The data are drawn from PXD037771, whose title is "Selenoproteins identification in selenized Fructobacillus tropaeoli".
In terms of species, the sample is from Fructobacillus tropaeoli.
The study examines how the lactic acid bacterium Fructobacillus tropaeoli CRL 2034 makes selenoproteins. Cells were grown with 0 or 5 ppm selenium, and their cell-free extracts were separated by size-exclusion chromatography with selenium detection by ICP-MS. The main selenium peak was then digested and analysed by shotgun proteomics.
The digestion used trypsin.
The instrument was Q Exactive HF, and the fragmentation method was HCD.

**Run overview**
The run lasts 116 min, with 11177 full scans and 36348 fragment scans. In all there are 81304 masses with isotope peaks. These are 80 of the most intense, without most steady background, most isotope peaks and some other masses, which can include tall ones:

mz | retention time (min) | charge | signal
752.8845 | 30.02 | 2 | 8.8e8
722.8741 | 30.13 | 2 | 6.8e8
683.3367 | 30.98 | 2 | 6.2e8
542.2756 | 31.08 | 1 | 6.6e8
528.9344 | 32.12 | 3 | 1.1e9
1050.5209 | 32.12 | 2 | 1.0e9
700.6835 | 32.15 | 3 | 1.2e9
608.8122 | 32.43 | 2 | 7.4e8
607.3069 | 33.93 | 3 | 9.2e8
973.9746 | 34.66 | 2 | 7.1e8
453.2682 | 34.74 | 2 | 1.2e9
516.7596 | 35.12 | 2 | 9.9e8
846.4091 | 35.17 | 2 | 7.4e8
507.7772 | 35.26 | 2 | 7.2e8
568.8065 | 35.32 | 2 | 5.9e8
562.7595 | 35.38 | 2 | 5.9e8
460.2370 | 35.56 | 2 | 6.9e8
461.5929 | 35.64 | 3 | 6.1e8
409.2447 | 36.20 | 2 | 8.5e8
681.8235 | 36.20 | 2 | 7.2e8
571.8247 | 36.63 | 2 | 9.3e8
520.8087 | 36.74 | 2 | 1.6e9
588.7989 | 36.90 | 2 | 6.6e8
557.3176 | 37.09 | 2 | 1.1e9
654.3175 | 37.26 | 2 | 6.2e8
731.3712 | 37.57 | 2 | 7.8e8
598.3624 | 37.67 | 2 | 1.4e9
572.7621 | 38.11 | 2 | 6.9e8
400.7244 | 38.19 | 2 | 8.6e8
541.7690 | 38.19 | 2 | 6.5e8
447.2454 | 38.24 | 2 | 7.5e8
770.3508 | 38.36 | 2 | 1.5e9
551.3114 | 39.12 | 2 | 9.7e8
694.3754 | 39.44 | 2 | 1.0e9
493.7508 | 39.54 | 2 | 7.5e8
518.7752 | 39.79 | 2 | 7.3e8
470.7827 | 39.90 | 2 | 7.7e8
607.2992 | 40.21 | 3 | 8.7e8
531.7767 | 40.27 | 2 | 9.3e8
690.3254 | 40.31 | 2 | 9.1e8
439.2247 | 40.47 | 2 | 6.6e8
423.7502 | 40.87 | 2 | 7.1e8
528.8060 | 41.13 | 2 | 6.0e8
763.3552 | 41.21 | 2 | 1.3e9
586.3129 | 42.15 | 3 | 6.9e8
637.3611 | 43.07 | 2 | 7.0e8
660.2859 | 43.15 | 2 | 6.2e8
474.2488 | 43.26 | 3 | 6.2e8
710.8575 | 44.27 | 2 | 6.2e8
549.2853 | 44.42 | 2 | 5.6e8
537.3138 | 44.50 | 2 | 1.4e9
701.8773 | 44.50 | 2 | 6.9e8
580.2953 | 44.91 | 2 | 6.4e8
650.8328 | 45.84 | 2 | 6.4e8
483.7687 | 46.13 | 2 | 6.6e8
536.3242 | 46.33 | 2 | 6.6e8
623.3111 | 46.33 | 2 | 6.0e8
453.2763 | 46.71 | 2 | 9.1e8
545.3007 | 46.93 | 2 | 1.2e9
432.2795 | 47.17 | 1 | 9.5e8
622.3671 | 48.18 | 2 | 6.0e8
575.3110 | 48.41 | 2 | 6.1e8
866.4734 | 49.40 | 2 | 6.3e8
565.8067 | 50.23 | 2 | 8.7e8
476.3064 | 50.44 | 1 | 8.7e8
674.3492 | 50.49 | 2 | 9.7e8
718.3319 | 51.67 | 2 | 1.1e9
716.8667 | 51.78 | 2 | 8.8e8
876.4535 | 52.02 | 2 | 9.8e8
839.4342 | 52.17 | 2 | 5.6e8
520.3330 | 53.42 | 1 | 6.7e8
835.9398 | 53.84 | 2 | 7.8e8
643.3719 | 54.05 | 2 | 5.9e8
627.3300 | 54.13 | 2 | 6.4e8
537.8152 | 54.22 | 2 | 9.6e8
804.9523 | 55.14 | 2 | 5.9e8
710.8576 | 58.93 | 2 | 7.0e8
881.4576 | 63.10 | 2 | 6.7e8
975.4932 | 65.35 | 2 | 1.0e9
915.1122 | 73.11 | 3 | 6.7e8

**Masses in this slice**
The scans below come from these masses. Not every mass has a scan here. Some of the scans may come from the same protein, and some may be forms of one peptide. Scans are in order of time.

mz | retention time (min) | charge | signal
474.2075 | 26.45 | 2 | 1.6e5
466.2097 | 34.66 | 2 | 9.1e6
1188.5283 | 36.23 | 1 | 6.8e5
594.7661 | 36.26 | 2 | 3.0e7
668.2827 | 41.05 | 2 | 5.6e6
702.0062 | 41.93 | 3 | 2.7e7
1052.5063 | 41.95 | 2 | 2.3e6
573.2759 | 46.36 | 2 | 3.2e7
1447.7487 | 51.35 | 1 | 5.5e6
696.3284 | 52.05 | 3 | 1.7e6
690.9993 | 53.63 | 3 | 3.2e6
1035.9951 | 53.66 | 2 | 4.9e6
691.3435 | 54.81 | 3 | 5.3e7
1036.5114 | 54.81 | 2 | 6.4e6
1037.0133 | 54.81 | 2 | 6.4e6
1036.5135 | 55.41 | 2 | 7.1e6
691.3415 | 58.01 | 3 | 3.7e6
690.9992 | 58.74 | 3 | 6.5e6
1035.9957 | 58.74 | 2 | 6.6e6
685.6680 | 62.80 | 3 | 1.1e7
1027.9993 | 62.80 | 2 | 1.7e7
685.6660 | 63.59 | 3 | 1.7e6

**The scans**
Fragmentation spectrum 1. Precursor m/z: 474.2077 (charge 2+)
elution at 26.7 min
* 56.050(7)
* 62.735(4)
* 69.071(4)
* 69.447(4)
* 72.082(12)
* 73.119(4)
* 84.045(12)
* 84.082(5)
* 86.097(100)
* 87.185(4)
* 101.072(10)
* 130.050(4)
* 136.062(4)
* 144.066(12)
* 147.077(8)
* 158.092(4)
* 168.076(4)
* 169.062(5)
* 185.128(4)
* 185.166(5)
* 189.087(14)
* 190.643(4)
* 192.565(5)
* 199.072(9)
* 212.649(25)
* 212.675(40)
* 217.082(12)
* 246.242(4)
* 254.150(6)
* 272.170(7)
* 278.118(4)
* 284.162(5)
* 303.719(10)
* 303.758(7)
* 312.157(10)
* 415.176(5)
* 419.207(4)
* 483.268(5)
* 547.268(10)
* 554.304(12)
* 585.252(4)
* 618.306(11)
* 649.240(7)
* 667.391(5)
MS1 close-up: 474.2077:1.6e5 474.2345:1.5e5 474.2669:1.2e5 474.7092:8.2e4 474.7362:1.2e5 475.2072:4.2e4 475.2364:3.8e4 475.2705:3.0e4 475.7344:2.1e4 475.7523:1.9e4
Labelled peaks:
  147.077 y1
  278.118 y2
  415.176 y3
  649.240 y5
  130.050 y1-NH3
  168.076 b2-H2O
  169.062 b2-NH3
  101.072 a1
  158.092 a2
  84.045 Imm-Q-NH3
  86.097 Imm-L/I
Best hit: QGISM(ox)HMQ
Match probability: 65%
Alternatives: nothing close
Source protein: Or a related oxidoreductase (FadH2) (R53137_KAKDMLNK_00078, A0ABN9YIA0), if the peptide is right

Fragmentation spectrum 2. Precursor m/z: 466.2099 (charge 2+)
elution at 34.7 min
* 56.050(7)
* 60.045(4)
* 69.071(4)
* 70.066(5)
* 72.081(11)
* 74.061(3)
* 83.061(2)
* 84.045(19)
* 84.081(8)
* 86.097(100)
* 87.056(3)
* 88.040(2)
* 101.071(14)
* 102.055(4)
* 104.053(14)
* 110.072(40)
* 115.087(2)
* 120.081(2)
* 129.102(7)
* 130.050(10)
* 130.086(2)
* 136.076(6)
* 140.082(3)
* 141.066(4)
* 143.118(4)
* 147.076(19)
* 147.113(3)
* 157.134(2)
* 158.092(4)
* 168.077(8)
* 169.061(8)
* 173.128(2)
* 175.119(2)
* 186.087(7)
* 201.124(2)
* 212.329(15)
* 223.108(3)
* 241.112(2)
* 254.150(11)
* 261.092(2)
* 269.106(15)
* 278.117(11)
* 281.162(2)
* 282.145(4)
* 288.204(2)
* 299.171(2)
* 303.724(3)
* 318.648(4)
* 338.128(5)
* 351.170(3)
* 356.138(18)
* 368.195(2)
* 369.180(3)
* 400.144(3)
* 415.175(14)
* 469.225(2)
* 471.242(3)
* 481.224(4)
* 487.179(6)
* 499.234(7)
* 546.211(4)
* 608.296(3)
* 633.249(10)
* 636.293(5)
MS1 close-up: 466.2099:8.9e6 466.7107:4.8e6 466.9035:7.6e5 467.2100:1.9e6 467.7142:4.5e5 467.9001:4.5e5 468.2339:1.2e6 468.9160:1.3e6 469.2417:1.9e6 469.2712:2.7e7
Labelled peaks:
  147.076 y1
  278.117 y2
  415.175 y3
  546.211 y4
  633.249 y5
  186.087 b2
  299.171 b3
  130.050 y1-NH3
  261.092 y2-NH3
  168.077 b2-H2O
  169.061 b2-NH3
  281.162 b3-H2O
  282.145 b3-NH3
  368.195 b4-H2O
  369.180 b4-NH3
  499.234 b5-H2O
  636.293 b6-H2O
  318.648 b6-H2O++
  101.071 a1
  158.092 a2
  173.128 int IS-CO
  201.124 int IS
  241.112 int MH-CO
  269.106 int MH
  338.128 int SMH-H2O
  356.138 int SMH
  400.144 int MHM
  469.225 int ISMH
  487.179 int SMHM
  60.045 Imm-S
  84.045 Imm-Q-NH3
  86.097 Imm-L/I
  104.053 Imm-M
  110.072 Imm-H
Best hit: QGISMHMQ
Match probability: 99%
Alternatives: nothing close
Source protein: Or a related oxidoreductase (FadH2) (R53137_KAKDMLNK_00078, A0ABN9YIA0)

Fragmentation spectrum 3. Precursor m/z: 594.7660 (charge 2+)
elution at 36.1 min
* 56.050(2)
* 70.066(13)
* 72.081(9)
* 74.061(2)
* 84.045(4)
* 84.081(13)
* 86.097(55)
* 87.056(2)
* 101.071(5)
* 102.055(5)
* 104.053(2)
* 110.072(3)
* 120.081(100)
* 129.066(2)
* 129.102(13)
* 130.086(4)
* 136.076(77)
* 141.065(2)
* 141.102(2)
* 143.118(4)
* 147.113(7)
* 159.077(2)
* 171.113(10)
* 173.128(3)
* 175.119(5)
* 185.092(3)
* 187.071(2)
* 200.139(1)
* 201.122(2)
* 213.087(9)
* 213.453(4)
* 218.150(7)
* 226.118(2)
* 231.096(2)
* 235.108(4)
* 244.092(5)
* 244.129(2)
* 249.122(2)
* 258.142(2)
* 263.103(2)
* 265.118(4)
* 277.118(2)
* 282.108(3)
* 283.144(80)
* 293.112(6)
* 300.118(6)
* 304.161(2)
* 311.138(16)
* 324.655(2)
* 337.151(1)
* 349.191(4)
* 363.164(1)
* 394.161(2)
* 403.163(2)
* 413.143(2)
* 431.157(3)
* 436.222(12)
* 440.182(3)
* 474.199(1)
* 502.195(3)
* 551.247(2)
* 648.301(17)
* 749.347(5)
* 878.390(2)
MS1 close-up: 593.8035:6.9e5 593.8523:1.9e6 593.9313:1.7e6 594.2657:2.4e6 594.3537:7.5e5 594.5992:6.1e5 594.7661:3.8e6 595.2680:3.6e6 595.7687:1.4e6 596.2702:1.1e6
Labelled peaks:
  147.113 y1
  218.150 y2
  349.191 y3
  436.222 y4
  551.247 y5
  648.301 y6
  324.655 y6++
  749.347 y7
  878.390 y8
  311.138 b2
  440.182 b3
  129.102 y1-H2O
  130.086 y1-NH3
  200.139 y2-H2O
  201.122 y2-NH3
  283.144 a2
  185.092 int PD-CO
  213.087 int PD
  231.096 int ET
  265.118 int YE-CO
  282.108 int PDS-H2O
  293.112 int YE
  300.118 int PDS
  394.161 int YET
  431.157 int PDSM
  502.195 int PDSMA
  70.066 Imm-P
  74.061 Imm-T
  84.045 Imm-E-H2O
  84.081 Imm-K-NH3
  102.055 Imm-E
  104.053 Imm-M
  120.081 Imm-F
  136.076 Imm-Y
Best hit: FYETPDSMAK
Match probability: 99%
Alternatives: nothing close
Source protein: Or a related oxidoreductase (FadH2) (R53137_KAKDMLNK_00078, A0ABN9YIA0)

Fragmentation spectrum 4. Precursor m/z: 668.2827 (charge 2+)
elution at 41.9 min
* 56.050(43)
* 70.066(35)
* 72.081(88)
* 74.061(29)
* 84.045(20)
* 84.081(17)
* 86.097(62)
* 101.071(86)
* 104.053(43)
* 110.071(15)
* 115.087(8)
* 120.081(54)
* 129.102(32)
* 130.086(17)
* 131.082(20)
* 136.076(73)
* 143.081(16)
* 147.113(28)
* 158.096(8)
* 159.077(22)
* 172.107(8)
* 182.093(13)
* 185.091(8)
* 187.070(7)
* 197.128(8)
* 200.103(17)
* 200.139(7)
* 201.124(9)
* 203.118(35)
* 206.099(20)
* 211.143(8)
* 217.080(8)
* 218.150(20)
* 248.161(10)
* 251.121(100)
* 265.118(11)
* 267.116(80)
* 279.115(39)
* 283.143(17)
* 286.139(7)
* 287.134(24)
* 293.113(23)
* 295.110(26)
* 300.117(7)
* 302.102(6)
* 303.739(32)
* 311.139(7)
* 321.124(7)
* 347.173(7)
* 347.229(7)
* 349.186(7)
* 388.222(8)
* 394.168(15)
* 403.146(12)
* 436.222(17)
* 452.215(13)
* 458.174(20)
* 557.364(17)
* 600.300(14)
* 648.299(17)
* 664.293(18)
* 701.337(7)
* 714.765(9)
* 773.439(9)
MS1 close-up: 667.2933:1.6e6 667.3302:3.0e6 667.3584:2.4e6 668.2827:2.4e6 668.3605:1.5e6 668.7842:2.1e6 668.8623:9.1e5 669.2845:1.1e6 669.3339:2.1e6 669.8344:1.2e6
Against scan 3, the neutral mass is about 147.03 Da heavier. Recurring here: that scan's y1, y2, y3, y4 and y6. Shifted by that mass: scan 3's b2 to 458.174 (b3 here).
Labelled peaks:
  147.113 y1
  218.150 y2
  349.186 y3
  436.222 y4
  648.299 y6
  295.110 b2
  458.174 b3
  129.102 y1-H2O
  130.086 y1-NH3
  200.139 y2-H2O
  201.124 y2-NH3
  267.116 a2
  300.117 int PDS
  70.066 Imm-P
  74.061 Imm-T
  84.045 Imm-E-H2O
  84.081 Imm-K-NH3
  104.053 Imm-M
  120.081 Imm-F
  136.076 Imm-Y
Best hit: M(ox)FYETPDSMAK
Match probability: 98%
Alternatives: nothing close
Source protein: Or a related oxidoreductase (FadH2) (R53137_KAKDMLNK_00078, A0ABN9YIA0)

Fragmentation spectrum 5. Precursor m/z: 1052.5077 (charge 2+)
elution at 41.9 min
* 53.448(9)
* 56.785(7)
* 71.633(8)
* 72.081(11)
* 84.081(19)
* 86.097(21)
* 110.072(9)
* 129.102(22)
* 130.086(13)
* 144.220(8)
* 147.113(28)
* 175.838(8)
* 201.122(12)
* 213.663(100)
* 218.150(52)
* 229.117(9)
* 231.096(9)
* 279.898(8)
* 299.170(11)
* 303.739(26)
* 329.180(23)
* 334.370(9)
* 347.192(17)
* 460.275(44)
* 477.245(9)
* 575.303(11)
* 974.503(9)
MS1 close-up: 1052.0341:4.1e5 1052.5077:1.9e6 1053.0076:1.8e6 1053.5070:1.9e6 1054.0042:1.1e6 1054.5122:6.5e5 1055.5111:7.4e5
Labelled peaks:
  147.113 y1
  218.150 y2
  347.192 y3
  460.275 y4
  575.303 y5
  299.170 b3
  129.102 y1-H2O
  130.086 y1-NH3
  201.122 y2-NH3
  329.180 y3-H2O
  229.117 int VE
  72.081 Imm-V
  84.081 Imm-K-NH3
  86.097 Imm-L/I
  110.072 Imm-H
Best hit: QGISM(ox)HM(ox)QTLVEAADLEAK
Match probability: 90%
Alternatives: nothing close
Source protein: Or a related oxidoreductase (FadH2) (R53137_KAKDMLNK_00078, A0ABN9YIA0)

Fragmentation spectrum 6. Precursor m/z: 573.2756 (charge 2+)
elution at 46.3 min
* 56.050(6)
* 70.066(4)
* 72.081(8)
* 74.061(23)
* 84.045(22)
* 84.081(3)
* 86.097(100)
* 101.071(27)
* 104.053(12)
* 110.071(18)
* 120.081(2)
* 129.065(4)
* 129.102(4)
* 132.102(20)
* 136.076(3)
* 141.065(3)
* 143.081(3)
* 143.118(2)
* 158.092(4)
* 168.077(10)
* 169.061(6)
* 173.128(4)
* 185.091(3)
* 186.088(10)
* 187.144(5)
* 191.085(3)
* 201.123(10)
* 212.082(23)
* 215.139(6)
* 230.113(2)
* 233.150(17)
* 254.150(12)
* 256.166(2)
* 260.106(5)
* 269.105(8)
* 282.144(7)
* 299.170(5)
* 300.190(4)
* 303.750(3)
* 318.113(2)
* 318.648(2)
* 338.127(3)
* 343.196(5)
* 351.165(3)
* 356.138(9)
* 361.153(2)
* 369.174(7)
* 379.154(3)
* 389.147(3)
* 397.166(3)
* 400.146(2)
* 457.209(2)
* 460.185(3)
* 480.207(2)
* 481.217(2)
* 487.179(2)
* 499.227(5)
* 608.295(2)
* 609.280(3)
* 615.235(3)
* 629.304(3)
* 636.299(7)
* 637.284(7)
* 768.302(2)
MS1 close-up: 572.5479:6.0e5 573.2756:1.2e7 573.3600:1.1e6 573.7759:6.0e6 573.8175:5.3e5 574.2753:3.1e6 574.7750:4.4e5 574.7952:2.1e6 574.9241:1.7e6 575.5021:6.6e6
Relative to scan 2, this peptide measures about 214.13 Da heavier. Shared peaks include scan 2's b2 and b3. Shifted by that mass: that scan's y3 to 629.304 (y5 here).
Labelled peaks:
  132.102 y1
  233.150 y2
  629.304 y5
  186.088 b2
  299.170 b3
  457.209 b8++
  215.139 y2-H2O
  343.196 y3-H2O
  168.077 b2-H2O
  169.061 b2-NH3
  282.144 b3-NH3
  369.174 b4-NH3
  499.227 b5-H2O
  636.299 b6-H2O
  637.284 b6-NH3
  318.648 b6-H2O++
  101.071 a1
  158.092 a2
  173.128 int IS-CO
  201.123 int IS
  230.113 int QT
  260.106 int MQ
  269.105 int MH
  338.127 int SMH-H2O
  356.138 int SMH
  361.153 int MQT
  397.166 int HMQ
  400.146 int MHM
  487.179 int SMHM
  74.061 Imm-T
  84.045 Imm-Q-NH3
  86.097 Imm-L/I
  104.053 Imm-M
  110.071 Imm-H
Best hit: QGISMHMQTL
Match probability: 98%
Alternatives: nothing close
Source protein: Or a related oxidoreductase (FadH2) (R53137_KAKDMLNK_00078, A0ABN9YIA0)

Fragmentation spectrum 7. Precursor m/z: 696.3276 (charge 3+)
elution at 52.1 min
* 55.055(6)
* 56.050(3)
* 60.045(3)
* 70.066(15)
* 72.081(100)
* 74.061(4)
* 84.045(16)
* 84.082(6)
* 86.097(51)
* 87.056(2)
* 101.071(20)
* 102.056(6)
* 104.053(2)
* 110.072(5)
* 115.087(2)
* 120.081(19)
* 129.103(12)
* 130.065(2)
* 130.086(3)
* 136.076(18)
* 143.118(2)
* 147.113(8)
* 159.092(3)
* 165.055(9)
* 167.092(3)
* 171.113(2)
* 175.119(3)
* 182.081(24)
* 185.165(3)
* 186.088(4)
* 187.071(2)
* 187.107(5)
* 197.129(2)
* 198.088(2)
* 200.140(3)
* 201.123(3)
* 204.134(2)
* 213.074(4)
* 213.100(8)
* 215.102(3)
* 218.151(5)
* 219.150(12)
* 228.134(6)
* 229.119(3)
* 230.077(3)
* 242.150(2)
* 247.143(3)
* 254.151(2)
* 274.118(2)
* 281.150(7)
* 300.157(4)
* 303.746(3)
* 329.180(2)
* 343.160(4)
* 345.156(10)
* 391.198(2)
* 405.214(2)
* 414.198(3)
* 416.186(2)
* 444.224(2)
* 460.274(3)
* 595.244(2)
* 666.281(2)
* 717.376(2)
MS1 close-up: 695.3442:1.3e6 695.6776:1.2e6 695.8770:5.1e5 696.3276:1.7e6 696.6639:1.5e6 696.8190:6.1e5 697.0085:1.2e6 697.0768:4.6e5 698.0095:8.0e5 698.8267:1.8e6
Relative to scan 5, the neutral mass is about 17.04 Da lighter. The peaks in common include that scan's y1, y2 and y4.
Labelled peaks:
  147.113 y1
  74.061 y1++
  218.151 y2
  460.274 y4
  717.376 y7
  129.103 y1-H2O
  130.086 y1-NH3
  200.140 y2-H2O
  201.123 y2-NH3
  329.180 y3-H2O
  84.045 a1
  254.151 a3
  143.118 int GI-CO
  171.113 int GI
  187.071 int AD
  229.119 int VE
  300.157 int VEA
  60.045 Imm-S
  72.081 Imm-V
  84.082 Imm-K-NH3
  86.097 Imm-L/I
  101.071 Imm-Q
  102.056 Imm-E
  104.053 Imm-M
  110.072 Imm-H
Best hit: (pyro)-QGISM(ox)HM(ox)QTLVEAADLEAK
Match probability: 60%
Alternatives: nothing close
Source protein: Or a related oxidoreductase (FadH2) (R53137_KAKDMLNK_00078, A0ABN9YIA0), if the peptide is right

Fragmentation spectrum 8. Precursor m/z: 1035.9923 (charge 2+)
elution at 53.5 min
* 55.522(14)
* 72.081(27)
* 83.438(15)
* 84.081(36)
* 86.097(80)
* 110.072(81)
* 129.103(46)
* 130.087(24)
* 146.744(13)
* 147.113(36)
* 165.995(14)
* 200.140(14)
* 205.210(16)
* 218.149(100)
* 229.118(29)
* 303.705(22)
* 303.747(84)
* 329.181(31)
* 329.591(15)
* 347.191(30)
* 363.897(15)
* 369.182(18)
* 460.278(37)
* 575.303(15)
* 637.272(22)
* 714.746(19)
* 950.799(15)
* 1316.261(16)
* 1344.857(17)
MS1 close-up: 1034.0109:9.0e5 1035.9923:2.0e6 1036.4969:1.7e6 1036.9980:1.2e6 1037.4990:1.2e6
Compared with scan 5, this peptide measures about 33.03 Da lighter. The peaks in common include scan 5's y1, y2, y3, y4 and y5.
Labelled peaks:
  147.113 y1
  218.149 y2
  347.191 y3
  460.278 y4
  575.303 y5
  369.182 b4
  637.272 b6
  129.103 y1-H2O
  130.087 y1-NH3
  200.140 y2-H2O
  329.181 y3-H2O
  229.118 int VE
  72.081 Imm-V
  84.081 Imm-K-NH3
  86.097 Imm-L/I
  110.072 Imm-H
Best hit: (pyro)-QGISMHM(ox)QTLVEAADLEAK
Match probability: 85%
Alternatives: nothing close
Source protein: Or a related oxidoreductase (FadH2) (R53137_KAKDMLNK_00078, A0ABN9YIA0)

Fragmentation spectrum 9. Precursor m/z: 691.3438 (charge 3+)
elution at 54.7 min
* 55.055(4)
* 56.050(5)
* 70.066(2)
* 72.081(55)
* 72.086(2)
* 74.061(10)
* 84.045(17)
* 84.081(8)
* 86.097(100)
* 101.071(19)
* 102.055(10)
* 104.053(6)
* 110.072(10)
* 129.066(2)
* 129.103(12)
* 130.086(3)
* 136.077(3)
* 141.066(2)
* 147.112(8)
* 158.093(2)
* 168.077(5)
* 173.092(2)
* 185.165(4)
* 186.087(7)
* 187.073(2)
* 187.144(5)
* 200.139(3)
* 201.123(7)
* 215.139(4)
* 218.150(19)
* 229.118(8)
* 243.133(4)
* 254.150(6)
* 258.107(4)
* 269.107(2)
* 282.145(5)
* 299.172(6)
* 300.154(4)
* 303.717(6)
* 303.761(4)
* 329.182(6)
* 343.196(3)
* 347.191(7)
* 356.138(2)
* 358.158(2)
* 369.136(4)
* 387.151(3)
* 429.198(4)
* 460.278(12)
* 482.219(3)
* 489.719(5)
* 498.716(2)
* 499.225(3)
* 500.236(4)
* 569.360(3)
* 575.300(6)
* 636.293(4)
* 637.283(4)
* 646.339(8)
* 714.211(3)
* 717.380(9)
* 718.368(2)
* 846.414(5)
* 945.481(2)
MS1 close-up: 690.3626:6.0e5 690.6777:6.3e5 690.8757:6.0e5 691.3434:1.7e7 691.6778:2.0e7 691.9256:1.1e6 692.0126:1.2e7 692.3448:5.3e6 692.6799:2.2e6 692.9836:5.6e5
Against scan 5, this peptide measures about 31.99 Da lighter. The peaks in common include scan 5's b3, y1, y2, y3, y4 and y5.
Labelled peaks:
  147.112 y1
  74.061 y1++
  218.150 y2
  347.191 y3
  460.278 y4
  575.300 y5
  646.339 y6
  717.380 y7
  846.414 y8
  945.481 y9
  186.087 b2
  299.172 b3
  129.103 y1-H2O
  130.086 y1-NH3
  200.139 y2-H2O
  201.123 y2-NH3
  329.182 y3-H2O
  168.077 b2-H2O
  282.145 b3-NH3
  499.225 b5-H2O
  636.293 b6-H2O
  637.283 b6-NH3
  498.716 b9-H2O++
  101.071 a1
  158.093 a2
  187.073 int AD
  187.144 int TL-CO
  215.139 int TL
  229.118 int VE
  243.133 int LE
  258.107 int AAD
  269.107 int MH
  300.154 int VEA
  343.196 int QTL
  356.138 int SMH
  358.158 int DLE
  387.151 int EAAD
  429.198 int ADLE
  72.081 Imm-V
  84.045 Imm-E-H2O
  84.081 Imm-K-NH3
  86.097 Imm-L/I
  102.055 Imm-E
  104.053 Imm-M
  110.072 Imm-H
Best hit: QGISMHMQTLVEAADLEAK
Match probability: 99%
Alternatives: nothing close
Source protein: Or a related oxidoreductase (FadH2) (R53137_KAKDMLNK_00078, A0ABN9YIA0)

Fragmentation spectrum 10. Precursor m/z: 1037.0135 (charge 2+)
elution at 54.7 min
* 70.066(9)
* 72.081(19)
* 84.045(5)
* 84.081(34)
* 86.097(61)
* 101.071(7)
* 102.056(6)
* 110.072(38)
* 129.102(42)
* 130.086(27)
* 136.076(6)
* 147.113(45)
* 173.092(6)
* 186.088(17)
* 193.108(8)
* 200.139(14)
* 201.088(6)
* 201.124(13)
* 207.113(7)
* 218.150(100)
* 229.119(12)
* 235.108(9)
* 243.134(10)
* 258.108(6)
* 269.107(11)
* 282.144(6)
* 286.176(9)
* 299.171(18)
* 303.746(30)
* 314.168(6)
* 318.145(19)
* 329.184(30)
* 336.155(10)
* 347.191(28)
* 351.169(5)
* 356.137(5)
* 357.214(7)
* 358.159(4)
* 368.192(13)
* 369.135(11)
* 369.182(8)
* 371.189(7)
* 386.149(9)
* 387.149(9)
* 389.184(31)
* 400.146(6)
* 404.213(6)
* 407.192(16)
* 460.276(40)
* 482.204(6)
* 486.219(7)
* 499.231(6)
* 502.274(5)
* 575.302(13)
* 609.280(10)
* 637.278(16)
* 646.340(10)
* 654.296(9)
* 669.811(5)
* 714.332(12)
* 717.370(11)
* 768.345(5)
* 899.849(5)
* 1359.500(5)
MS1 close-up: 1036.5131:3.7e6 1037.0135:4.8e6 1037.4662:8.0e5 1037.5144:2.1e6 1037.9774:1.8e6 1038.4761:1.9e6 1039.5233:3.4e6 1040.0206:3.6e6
Labelled peaks:
  147.113 y1
  218.150 y2
  347.191 y3
  460.276 y4
  575.302 y5
  646.340 y6
  717.370 y7
  186.088 b2
  299.171 b3
  654.296 b6
  129.102 y1-H2O
  130.086 y1-NH3
  200.139 y2-H2O
  201.124 y2-NH3
  329.184 y3-H2O
  282.144 b3-NH3
  368.192 b4-H2O
  499.231 b5-H2O
  637.278 b6-NH3
  669.811 b12-NH3++
  101.071 a1
  173.092 int EA-CO
  201.088 int EA
  229.119 int VE
  243.134 int LE
  258.108 int AAD
  269.107 int MH
  314.168 int LEA
  356.137 int SMH
  358.159 int DLE
  371.189 int VEAA
  387.149 int EAAD
  389.184 int GISM
  400.146 int MHM
  72.081 Imm-V
  84.045 Imm-E-H2O
  84.081 Imm-K-NH3
  86.097 Imm-L/I
  102.056 Imm-E
  110.072 Imm-H
Best hit: QGISMHMQTLVEAADLEAK selected as M+1
Match probability: 99%
Alternatives: nothing close
Source protein: Or a related oxidoreductase (FadH2) (R53137_KAKDMLNK_00078, A0ABN9YIA0)

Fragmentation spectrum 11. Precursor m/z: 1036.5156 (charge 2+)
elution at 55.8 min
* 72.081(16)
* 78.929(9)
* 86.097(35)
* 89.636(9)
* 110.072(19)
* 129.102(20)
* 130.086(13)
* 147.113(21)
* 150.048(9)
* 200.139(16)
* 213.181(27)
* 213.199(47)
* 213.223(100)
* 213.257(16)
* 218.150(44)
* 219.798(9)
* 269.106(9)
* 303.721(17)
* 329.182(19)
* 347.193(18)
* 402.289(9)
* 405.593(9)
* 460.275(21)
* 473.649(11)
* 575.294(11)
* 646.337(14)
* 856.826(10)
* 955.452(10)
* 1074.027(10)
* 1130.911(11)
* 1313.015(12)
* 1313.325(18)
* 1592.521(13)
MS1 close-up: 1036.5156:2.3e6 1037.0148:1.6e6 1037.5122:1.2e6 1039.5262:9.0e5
Same neutral mass as scan 9, in a different charge state. Recurring here: that scan's y1, y2, y3, y4, y5 and y6.
Labelled peaks:
  147.113 y1
  218.150 y2
  347.193 y3
  460.275 y4
  575.294 y5
  646.337 y6
  129.102 y1-H2O
  130.086 y1-NH3
  200.139 y2-H2O
  329.182 y3-H2O
  72.081 Imm-V
  86.097 Imm-L/I
  110.072 Imm-H
Best hit: QGISMHMQTLVEAADLEAK
Match probability: 90%
Alternatives: nothing close
Source protein: Or a related oxidoreductase (FadH2) (R53137_KAKDMLNK_00078, A0ABN9YIA0)

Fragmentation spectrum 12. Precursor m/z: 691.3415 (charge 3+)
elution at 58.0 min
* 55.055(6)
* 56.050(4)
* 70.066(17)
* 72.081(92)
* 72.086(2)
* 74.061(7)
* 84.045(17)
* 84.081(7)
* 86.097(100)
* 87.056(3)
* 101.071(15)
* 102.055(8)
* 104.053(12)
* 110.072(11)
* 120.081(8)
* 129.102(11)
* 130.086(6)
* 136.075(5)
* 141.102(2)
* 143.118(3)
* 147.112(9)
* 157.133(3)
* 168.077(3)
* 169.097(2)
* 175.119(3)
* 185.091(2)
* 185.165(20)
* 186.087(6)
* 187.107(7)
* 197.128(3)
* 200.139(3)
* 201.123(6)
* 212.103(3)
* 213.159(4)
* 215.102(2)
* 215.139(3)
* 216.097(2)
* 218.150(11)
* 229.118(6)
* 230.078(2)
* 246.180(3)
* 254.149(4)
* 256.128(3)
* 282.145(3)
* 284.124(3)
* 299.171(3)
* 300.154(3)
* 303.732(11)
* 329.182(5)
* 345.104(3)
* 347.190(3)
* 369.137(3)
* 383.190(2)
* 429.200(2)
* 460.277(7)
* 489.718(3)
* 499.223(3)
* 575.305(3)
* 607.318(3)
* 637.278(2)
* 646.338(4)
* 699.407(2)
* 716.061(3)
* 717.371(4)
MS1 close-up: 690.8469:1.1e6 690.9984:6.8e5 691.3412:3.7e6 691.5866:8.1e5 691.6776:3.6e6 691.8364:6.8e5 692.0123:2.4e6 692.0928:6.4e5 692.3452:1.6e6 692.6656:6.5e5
The same precursor as scan 9, but 3 min later. The peaks in common include scan 9's y1, y1++, y2, y3, y4, y5, y6 and y7.
Labelled peaks:
  147.112 y1
  74.061 y1++
  218.150 y2
  347.190 y3
  460.277 y4
  575.305 y5
  646.338 y6
  717.371 y7
  186.087 b2
  299.171 b3
  129.102 y1-H2O
  130.086 y1-NH3
  200.139 y2-H2O
  201.123 y2-NH3
  329.182 y3-H2O
  168.077 b2-H2O
  282.145 b3-NH3
  637.278 b6-NH3
  499.223 b9-NH3++
  101.071 a1
  185.165 int LV-CO
  197.128 int TL-H2O
  213.159 int LV
  215.139 int TL
  229.118 int VE
  300.154 int VEA
  429.200 int ADLE
  72.081 Imm-V
  84.045 Imm-E-H2O
  84.081 Imm-K-NH3
  86.097 Imm-L/I
  102.055 Imm-E
  104.053 Imm-M
  110.072 Imm-H
Best hit: QGISMHMQTLVEAADLEAK
Match probability: 99%
Alternatives: nothing close
Source protein: Or a related oxidoreductase (FadH2) (R53137_KAKDMLNK_00078, A0ABN9YIA0)

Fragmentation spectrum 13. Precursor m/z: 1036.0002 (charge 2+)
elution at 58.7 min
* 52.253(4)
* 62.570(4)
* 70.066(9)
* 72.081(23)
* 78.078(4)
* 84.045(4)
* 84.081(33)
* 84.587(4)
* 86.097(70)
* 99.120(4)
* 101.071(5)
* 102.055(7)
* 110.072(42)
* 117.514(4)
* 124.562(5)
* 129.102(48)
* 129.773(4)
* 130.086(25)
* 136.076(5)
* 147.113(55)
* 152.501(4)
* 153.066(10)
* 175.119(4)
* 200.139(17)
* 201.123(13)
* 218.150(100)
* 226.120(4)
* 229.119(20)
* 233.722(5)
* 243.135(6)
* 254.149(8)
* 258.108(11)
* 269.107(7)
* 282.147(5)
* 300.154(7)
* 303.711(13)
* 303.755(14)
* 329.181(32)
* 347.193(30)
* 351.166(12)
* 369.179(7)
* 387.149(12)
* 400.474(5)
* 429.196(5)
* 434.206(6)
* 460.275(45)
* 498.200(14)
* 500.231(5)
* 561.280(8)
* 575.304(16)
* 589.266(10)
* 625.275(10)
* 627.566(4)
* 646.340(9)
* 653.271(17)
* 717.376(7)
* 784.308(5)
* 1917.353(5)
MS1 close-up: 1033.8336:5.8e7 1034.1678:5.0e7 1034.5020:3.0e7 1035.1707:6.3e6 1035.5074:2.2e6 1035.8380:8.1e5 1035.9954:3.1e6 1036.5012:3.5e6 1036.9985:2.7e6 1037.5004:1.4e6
The same precursor as scan 8, but 5 min later. A modification may sit on another residue here, which would move the fragments between the two sites. The peaks in common include that scan's b4, y1, y2, y3, y4 and y5.
Labelled peaks:
  147.113 y1
  218.150 y2
  347.193 y3
  460.275 y4
  575.304 y5
  646.340 y6
  717.376 y7
  282.147 b3
  369.179 b4
  653.271 b6
  784.308 b7
  129.102 y1-H2O
  130.086 y1-NH3
  200.139 y2-H2O
  201.123 y2-NH3
  329.181 y3-H2O
  351.166 b4-H2O
  498.200 b5-H2O
  84.045 a1
  254.149 a3
  625.275 a6
  229.119 int VE
  243.135 int LE
  258.108 int AAD
  269.107 int HM
  300.154 int VEA
  387.149 int EAAD
  429.196 int ADLE
  72.081 Imm-V
  84.081 Imm-K-NH3
  86.097 Imm-L/I
  101.071 Imm-Q
  102.055 Imm-E
  110.072 Imm-H
Best hit: (pyro)-QGISM(ox)HMQTLVEAADLEAK
Match probability: 98%
Alternatives: nothing close
Source protein: Or a related oxidoreductase (FadH2) (R53137_KAKDMLNK_00078, A0ABN9YIA0)

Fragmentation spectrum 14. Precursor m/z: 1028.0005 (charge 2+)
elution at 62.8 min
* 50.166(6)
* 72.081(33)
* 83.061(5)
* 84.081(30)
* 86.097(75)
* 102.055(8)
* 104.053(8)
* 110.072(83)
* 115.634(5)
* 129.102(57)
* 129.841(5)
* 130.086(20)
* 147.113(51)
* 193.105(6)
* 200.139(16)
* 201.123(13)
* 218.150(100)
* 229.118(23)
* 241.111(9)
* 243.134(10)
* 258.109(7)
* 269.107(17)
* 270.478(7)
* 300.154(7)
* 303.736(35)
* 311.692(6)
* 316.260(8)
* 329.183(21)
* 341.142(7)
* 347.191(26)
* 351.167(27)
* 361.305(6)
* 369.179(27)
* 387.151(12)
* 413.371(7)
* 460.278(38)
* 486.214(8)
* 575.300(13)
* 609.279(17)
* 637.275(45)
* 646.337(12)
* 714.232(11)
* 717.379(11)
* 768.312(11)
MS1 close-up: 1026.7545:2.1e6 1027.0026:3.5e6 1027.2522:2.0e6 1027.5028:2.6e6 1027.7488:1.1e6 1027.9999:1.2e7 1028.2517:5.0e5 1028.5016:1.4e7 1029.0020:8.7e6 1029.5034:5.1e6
Against scan 8, this peptide measures about 15.98 Da lighter. The peaks in common include that scan's b4, b6, y1, y2, y3, y4 and y5.
Labelled peaks:
  147.113 y1
  218.150 y2
  347.191 y3
  460.278 y4
  575.300 y5
  646.337 y6
  717.379 y7
  369.179 b4
  637.275 b6
  768.312 b7
  129.102 y1-H2O
  130.086 y1-NH3
  200.139 y2-H2O
  201.123 y2-NH3
  329.183 y3-H2O
  351.167 b4-H2O
  609.279 a6
  229.118 int VE
  241.111 int MH-CO
  243.134 int LE
  258.109 int AAD
  269.107 int MH
  300.154 int VEA
  387.151 int EAAD
  72.081 Imm-V
  84.081 Imm-K-NH3
  86.097 Imm-L/I
  102.055 Imm-E
  104.053 Imm-M
  110.072 Imm-H
Best hit: (pyro)-QGISMHMQTLVEAADLEAK
Match probability: 99%
Alternatives: nothing close
Source protein: Or a related oxidoreductase (FadH2) (R53137_KAKDMLNK_00078, A0ABN9YIA0)

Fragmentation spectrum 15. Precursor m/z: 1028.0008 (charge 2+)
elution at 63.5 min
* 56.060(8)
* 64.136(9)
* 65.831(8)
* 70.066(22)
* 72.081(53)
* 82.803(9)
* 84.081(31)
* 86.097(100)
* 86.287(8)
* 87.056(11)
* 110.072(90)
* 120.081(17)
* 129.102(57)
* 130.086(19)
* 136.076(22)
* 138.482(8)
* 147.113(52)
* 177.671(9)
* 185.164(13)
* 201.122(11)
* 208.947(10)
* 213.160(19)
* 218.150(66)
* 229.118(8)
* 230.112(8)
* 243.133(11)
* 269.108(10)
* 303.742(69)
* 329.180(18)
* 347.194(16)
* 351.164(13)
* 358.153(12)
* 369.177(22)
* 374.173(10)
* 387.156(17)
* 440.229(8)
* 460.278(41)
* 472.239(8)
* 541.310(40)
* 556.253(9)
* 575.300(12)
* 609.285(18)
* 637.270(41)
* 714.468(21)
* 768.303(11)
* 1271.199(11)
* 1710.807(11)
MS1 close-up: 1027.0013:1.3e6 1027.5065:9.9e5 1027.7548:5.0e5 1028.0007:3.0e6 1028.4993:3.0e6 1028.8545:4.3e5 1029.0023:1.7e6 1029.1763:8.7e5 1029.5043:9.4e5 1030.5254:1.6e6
The same precursor as scan 14. Recurring here: that scan's b4, b6, b7, y1, y2, y3, y4 and y5.
Labelled peaks:
  147.113 y1
  218.150 y2
  347.194 y3
  460.278 y4
  575.300 y5
  369.177 b4
  637.270 b6
  768.303 b7
  129.102 y1-H2O
  130.086 y1-NH3
  201.122 y2-NH3
  329.180 y3-H2O
  351.164 b4-H2O
  609.285 a6
  185.164 int LV-CO
  213.160 int LV
  229.118 int VE
  230.112 int QT
  243.133 int LE
  269.108 int MH
  72.081 Imm-V
  84.081 Imm-K-NH3
  86.097 Imm-L/I
  110.072 Imm-H
Best hit: (pyro)-QGISMHMQTLVEAADLEAK
Match probability: 90%
Alternatives: nothing close
Source protein: Or a related oxidoreductase (FadH2) (R53137_KAKDMLNK_00078, A0ABN9YIA0)

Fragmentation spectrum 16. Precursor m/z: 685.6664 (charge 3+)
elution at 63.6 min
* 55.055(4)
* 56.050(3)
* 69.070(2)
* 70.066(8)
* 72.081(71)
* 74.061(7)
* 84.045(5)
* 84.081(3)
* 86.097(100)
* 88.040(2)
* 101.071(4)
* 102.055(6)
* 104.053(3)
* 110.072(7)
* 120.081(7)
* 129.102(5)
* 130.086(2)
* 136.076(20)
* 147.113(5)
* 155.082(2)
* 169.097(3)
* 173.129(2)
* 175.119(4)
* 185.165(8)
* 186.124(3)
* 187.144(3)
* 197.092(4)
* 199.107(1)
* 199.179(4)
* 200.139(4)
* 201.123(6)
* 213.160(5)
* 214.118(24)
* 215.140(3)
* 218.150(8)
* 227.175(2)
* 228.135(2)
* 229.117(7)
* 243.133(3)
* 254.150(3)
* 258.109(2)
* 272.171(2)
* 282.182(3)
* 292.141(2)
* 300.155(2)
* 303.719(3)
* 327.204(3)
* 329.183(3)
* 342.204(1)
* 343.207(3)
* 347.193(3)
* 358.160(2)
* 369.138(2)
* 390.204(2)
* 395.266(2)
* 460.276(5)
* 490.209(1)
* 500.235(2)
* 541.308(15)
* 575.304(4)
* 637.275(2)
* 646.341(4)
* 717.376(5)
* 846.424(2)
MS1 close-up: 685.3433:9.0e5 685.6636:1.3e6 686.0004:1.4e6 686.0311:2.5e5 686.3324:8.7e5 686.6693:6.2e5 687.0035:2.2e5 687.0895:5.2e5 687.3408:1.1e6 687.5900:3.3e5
Same neutral mass as scan 14, at another charge. Shared peaks include that scan's b6, y1, y2, y3, y4, y5, y6 and y7.
Labelled peaks:
  147.113 y1
  74.061 y1++
  218.150 y2
  347.193 y3
  460.276 y4
  575.304 y5
  646.341 y6
  717.376 y7
  846.424 y8
  637.275 b6
  129.102 y1-H2O
  130.086 y1-NH3
  200.139 y2-H2O
  201.123 y2-NH3
  329.183 y3-H2O
  490.209 b9-H2O++
  84.045 a1
  254.150 a3
  185.165 int LV-CO
  187.144 int TL-CO
  213.160 int LV
  215.140 int TL
  229.117 int VE
  243.133 int LE
  258.109 int AAD
  300.155 int VEA
  342.204 int LVE
  358.160 int DLE
  72.081 Imm-V
  84.081 Imm-K-NH3
  86.097 Imm-L/I
  88.040 Imm-D
  101.071 Imm-Q
  102.055 Imm-E
  104.053 Imm-M
  110.072 Imm-H
Best hit: (pyro)-QGISMHMQTLVEAADLEAK
Match probability: 99%
Alternatives: nothing close
Source protein: Or a related oxidoreductase (FadH2) (R53137_KAKDMLNK_00078, A0ABN9YIA0)

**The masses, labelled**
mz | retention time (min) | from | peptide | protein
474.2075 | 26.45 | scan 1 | QGISM(ox)HMQ (uncertain) | Or a related oxidoreductase (FadH2) (A0ABN9YIA0), if the peptide is right
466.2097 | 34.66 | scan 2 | QGISMHMQ | Or a related oxidoreductase (FadH2) (A0ABN9YIA0)
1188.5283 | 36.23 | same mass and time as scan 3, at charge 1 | FYETPDSMAK | Or a related oxidoreductase (FadH2) (A0ABN9YIA0)
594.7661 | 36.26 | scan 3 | FYETPDSMAK | Or a related oxidoreductase (FadH2) (A0ABN9YIA0)
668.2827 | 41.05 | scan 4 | M(ox)FYETPDSMAK | Or a related oxidoreductase (FadH2) (A0ABN9YIA0)
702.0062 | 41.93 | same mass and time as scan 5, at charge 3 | QGISM(ox)HM(ox)QTLVEAADLEAK | Or a related oxidoreductase (FadH2) (A0ABN9YIA0)
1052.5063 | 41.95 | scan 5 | QGISM(ox)HM(ox)QTLVEAADLEAK | Or a related oxidoreductase (FadH2) (A0ABN9YIA0)
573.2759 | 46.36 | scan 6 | QGISMHMQTL | Or a related oxidoreductase (FadH2) (A0ABN9YIA0)
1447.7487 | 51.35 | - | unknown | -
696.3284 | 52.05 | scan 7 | (pyro)-QGISM(ox)HM(ox)QTLVEAADLEAK (uncertain) | Or a related oxidoreductase (FadH2) (A0ABN9YIA0), if the peptide is right
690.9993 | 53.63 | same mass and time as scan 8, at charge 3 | (pyro)-QGISMHM(ox)QTLVEAADLEAK | Or a related oxidoreductase (FadH2) (A0ABN9YIA0)
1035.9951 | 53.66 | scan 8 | (pyro)-QGISMHM(ox)QTLVEAADLEAK | Or a related oxidoreductase (FadH2) (A0ABN9YIA0)
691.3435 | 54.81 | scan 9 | QGISMHMQTLVEAADLEAK | Or a related oxidoreductase (FadH2) (A0ABN9YIA0)
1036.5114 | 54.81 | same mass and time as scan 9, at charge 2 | QGISMHMQTLVEAADLEAK | Or a related oxidoreductase (FadH2) (A0ABN9YIA0)
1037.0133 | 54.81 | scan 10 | QGISMHMQTLVEAADLEAK selected as M+1 | Or a related oxidoreductase (FadH2) (A0ABN9YIA0)
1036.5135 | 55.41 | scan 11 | QGISMHMQTLVEAADLEAK | Or a related oxidoreductase (FadH2) (A0ABN9YIA0)
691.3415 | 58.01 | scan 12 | QGISMHMQTLVEAADLEAK | Or a related oxidoreductase (FadH2) (A0ABN9YIA0)
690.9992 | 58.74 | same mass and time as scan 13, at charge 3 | (pyro)-QGISM(ox)HMQTLVEAADLEAK | Or a related oxidoreductase (FadH2) (A0ABN9YIA0)
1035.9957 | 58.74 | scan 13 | (pyro)-QGISM(ox)HMQTLVEAADLEAK | Or a related oxidoreductase (FadH2) (A0ABN9YIA0)
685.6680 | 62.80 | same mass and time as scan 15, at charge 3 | (pyro)-QGISMHMQTLVEAADLEAK | Or a related oxidoreductase (FadH2) (A0ABN9YIA0)
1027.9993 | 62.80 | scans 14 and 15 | (pyro)-QGISMHMQTLVEAADLEAK | Or a related oxidoreductase (FadH2) (A0ABN9YIA0)
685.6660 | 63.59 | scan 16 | (pyro)-QGISMHMQTLVEAADLEAK | Or a related oxidoreductase (FadH2) (A0ABN9YIA0)

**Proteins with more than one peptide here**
- Scans 2, 3, 4, 5, 6, 8, 9, 10, 11, 12, 13, 14, 15 and 16: 5 peptides of Or a related oxidoreductase (FadH2) (R53137_KAKDMLNK_00078, A0ABN9YIA0). These scans cover residues 58-87 of its 446 residues. Scans 1 and 7 may belong here too.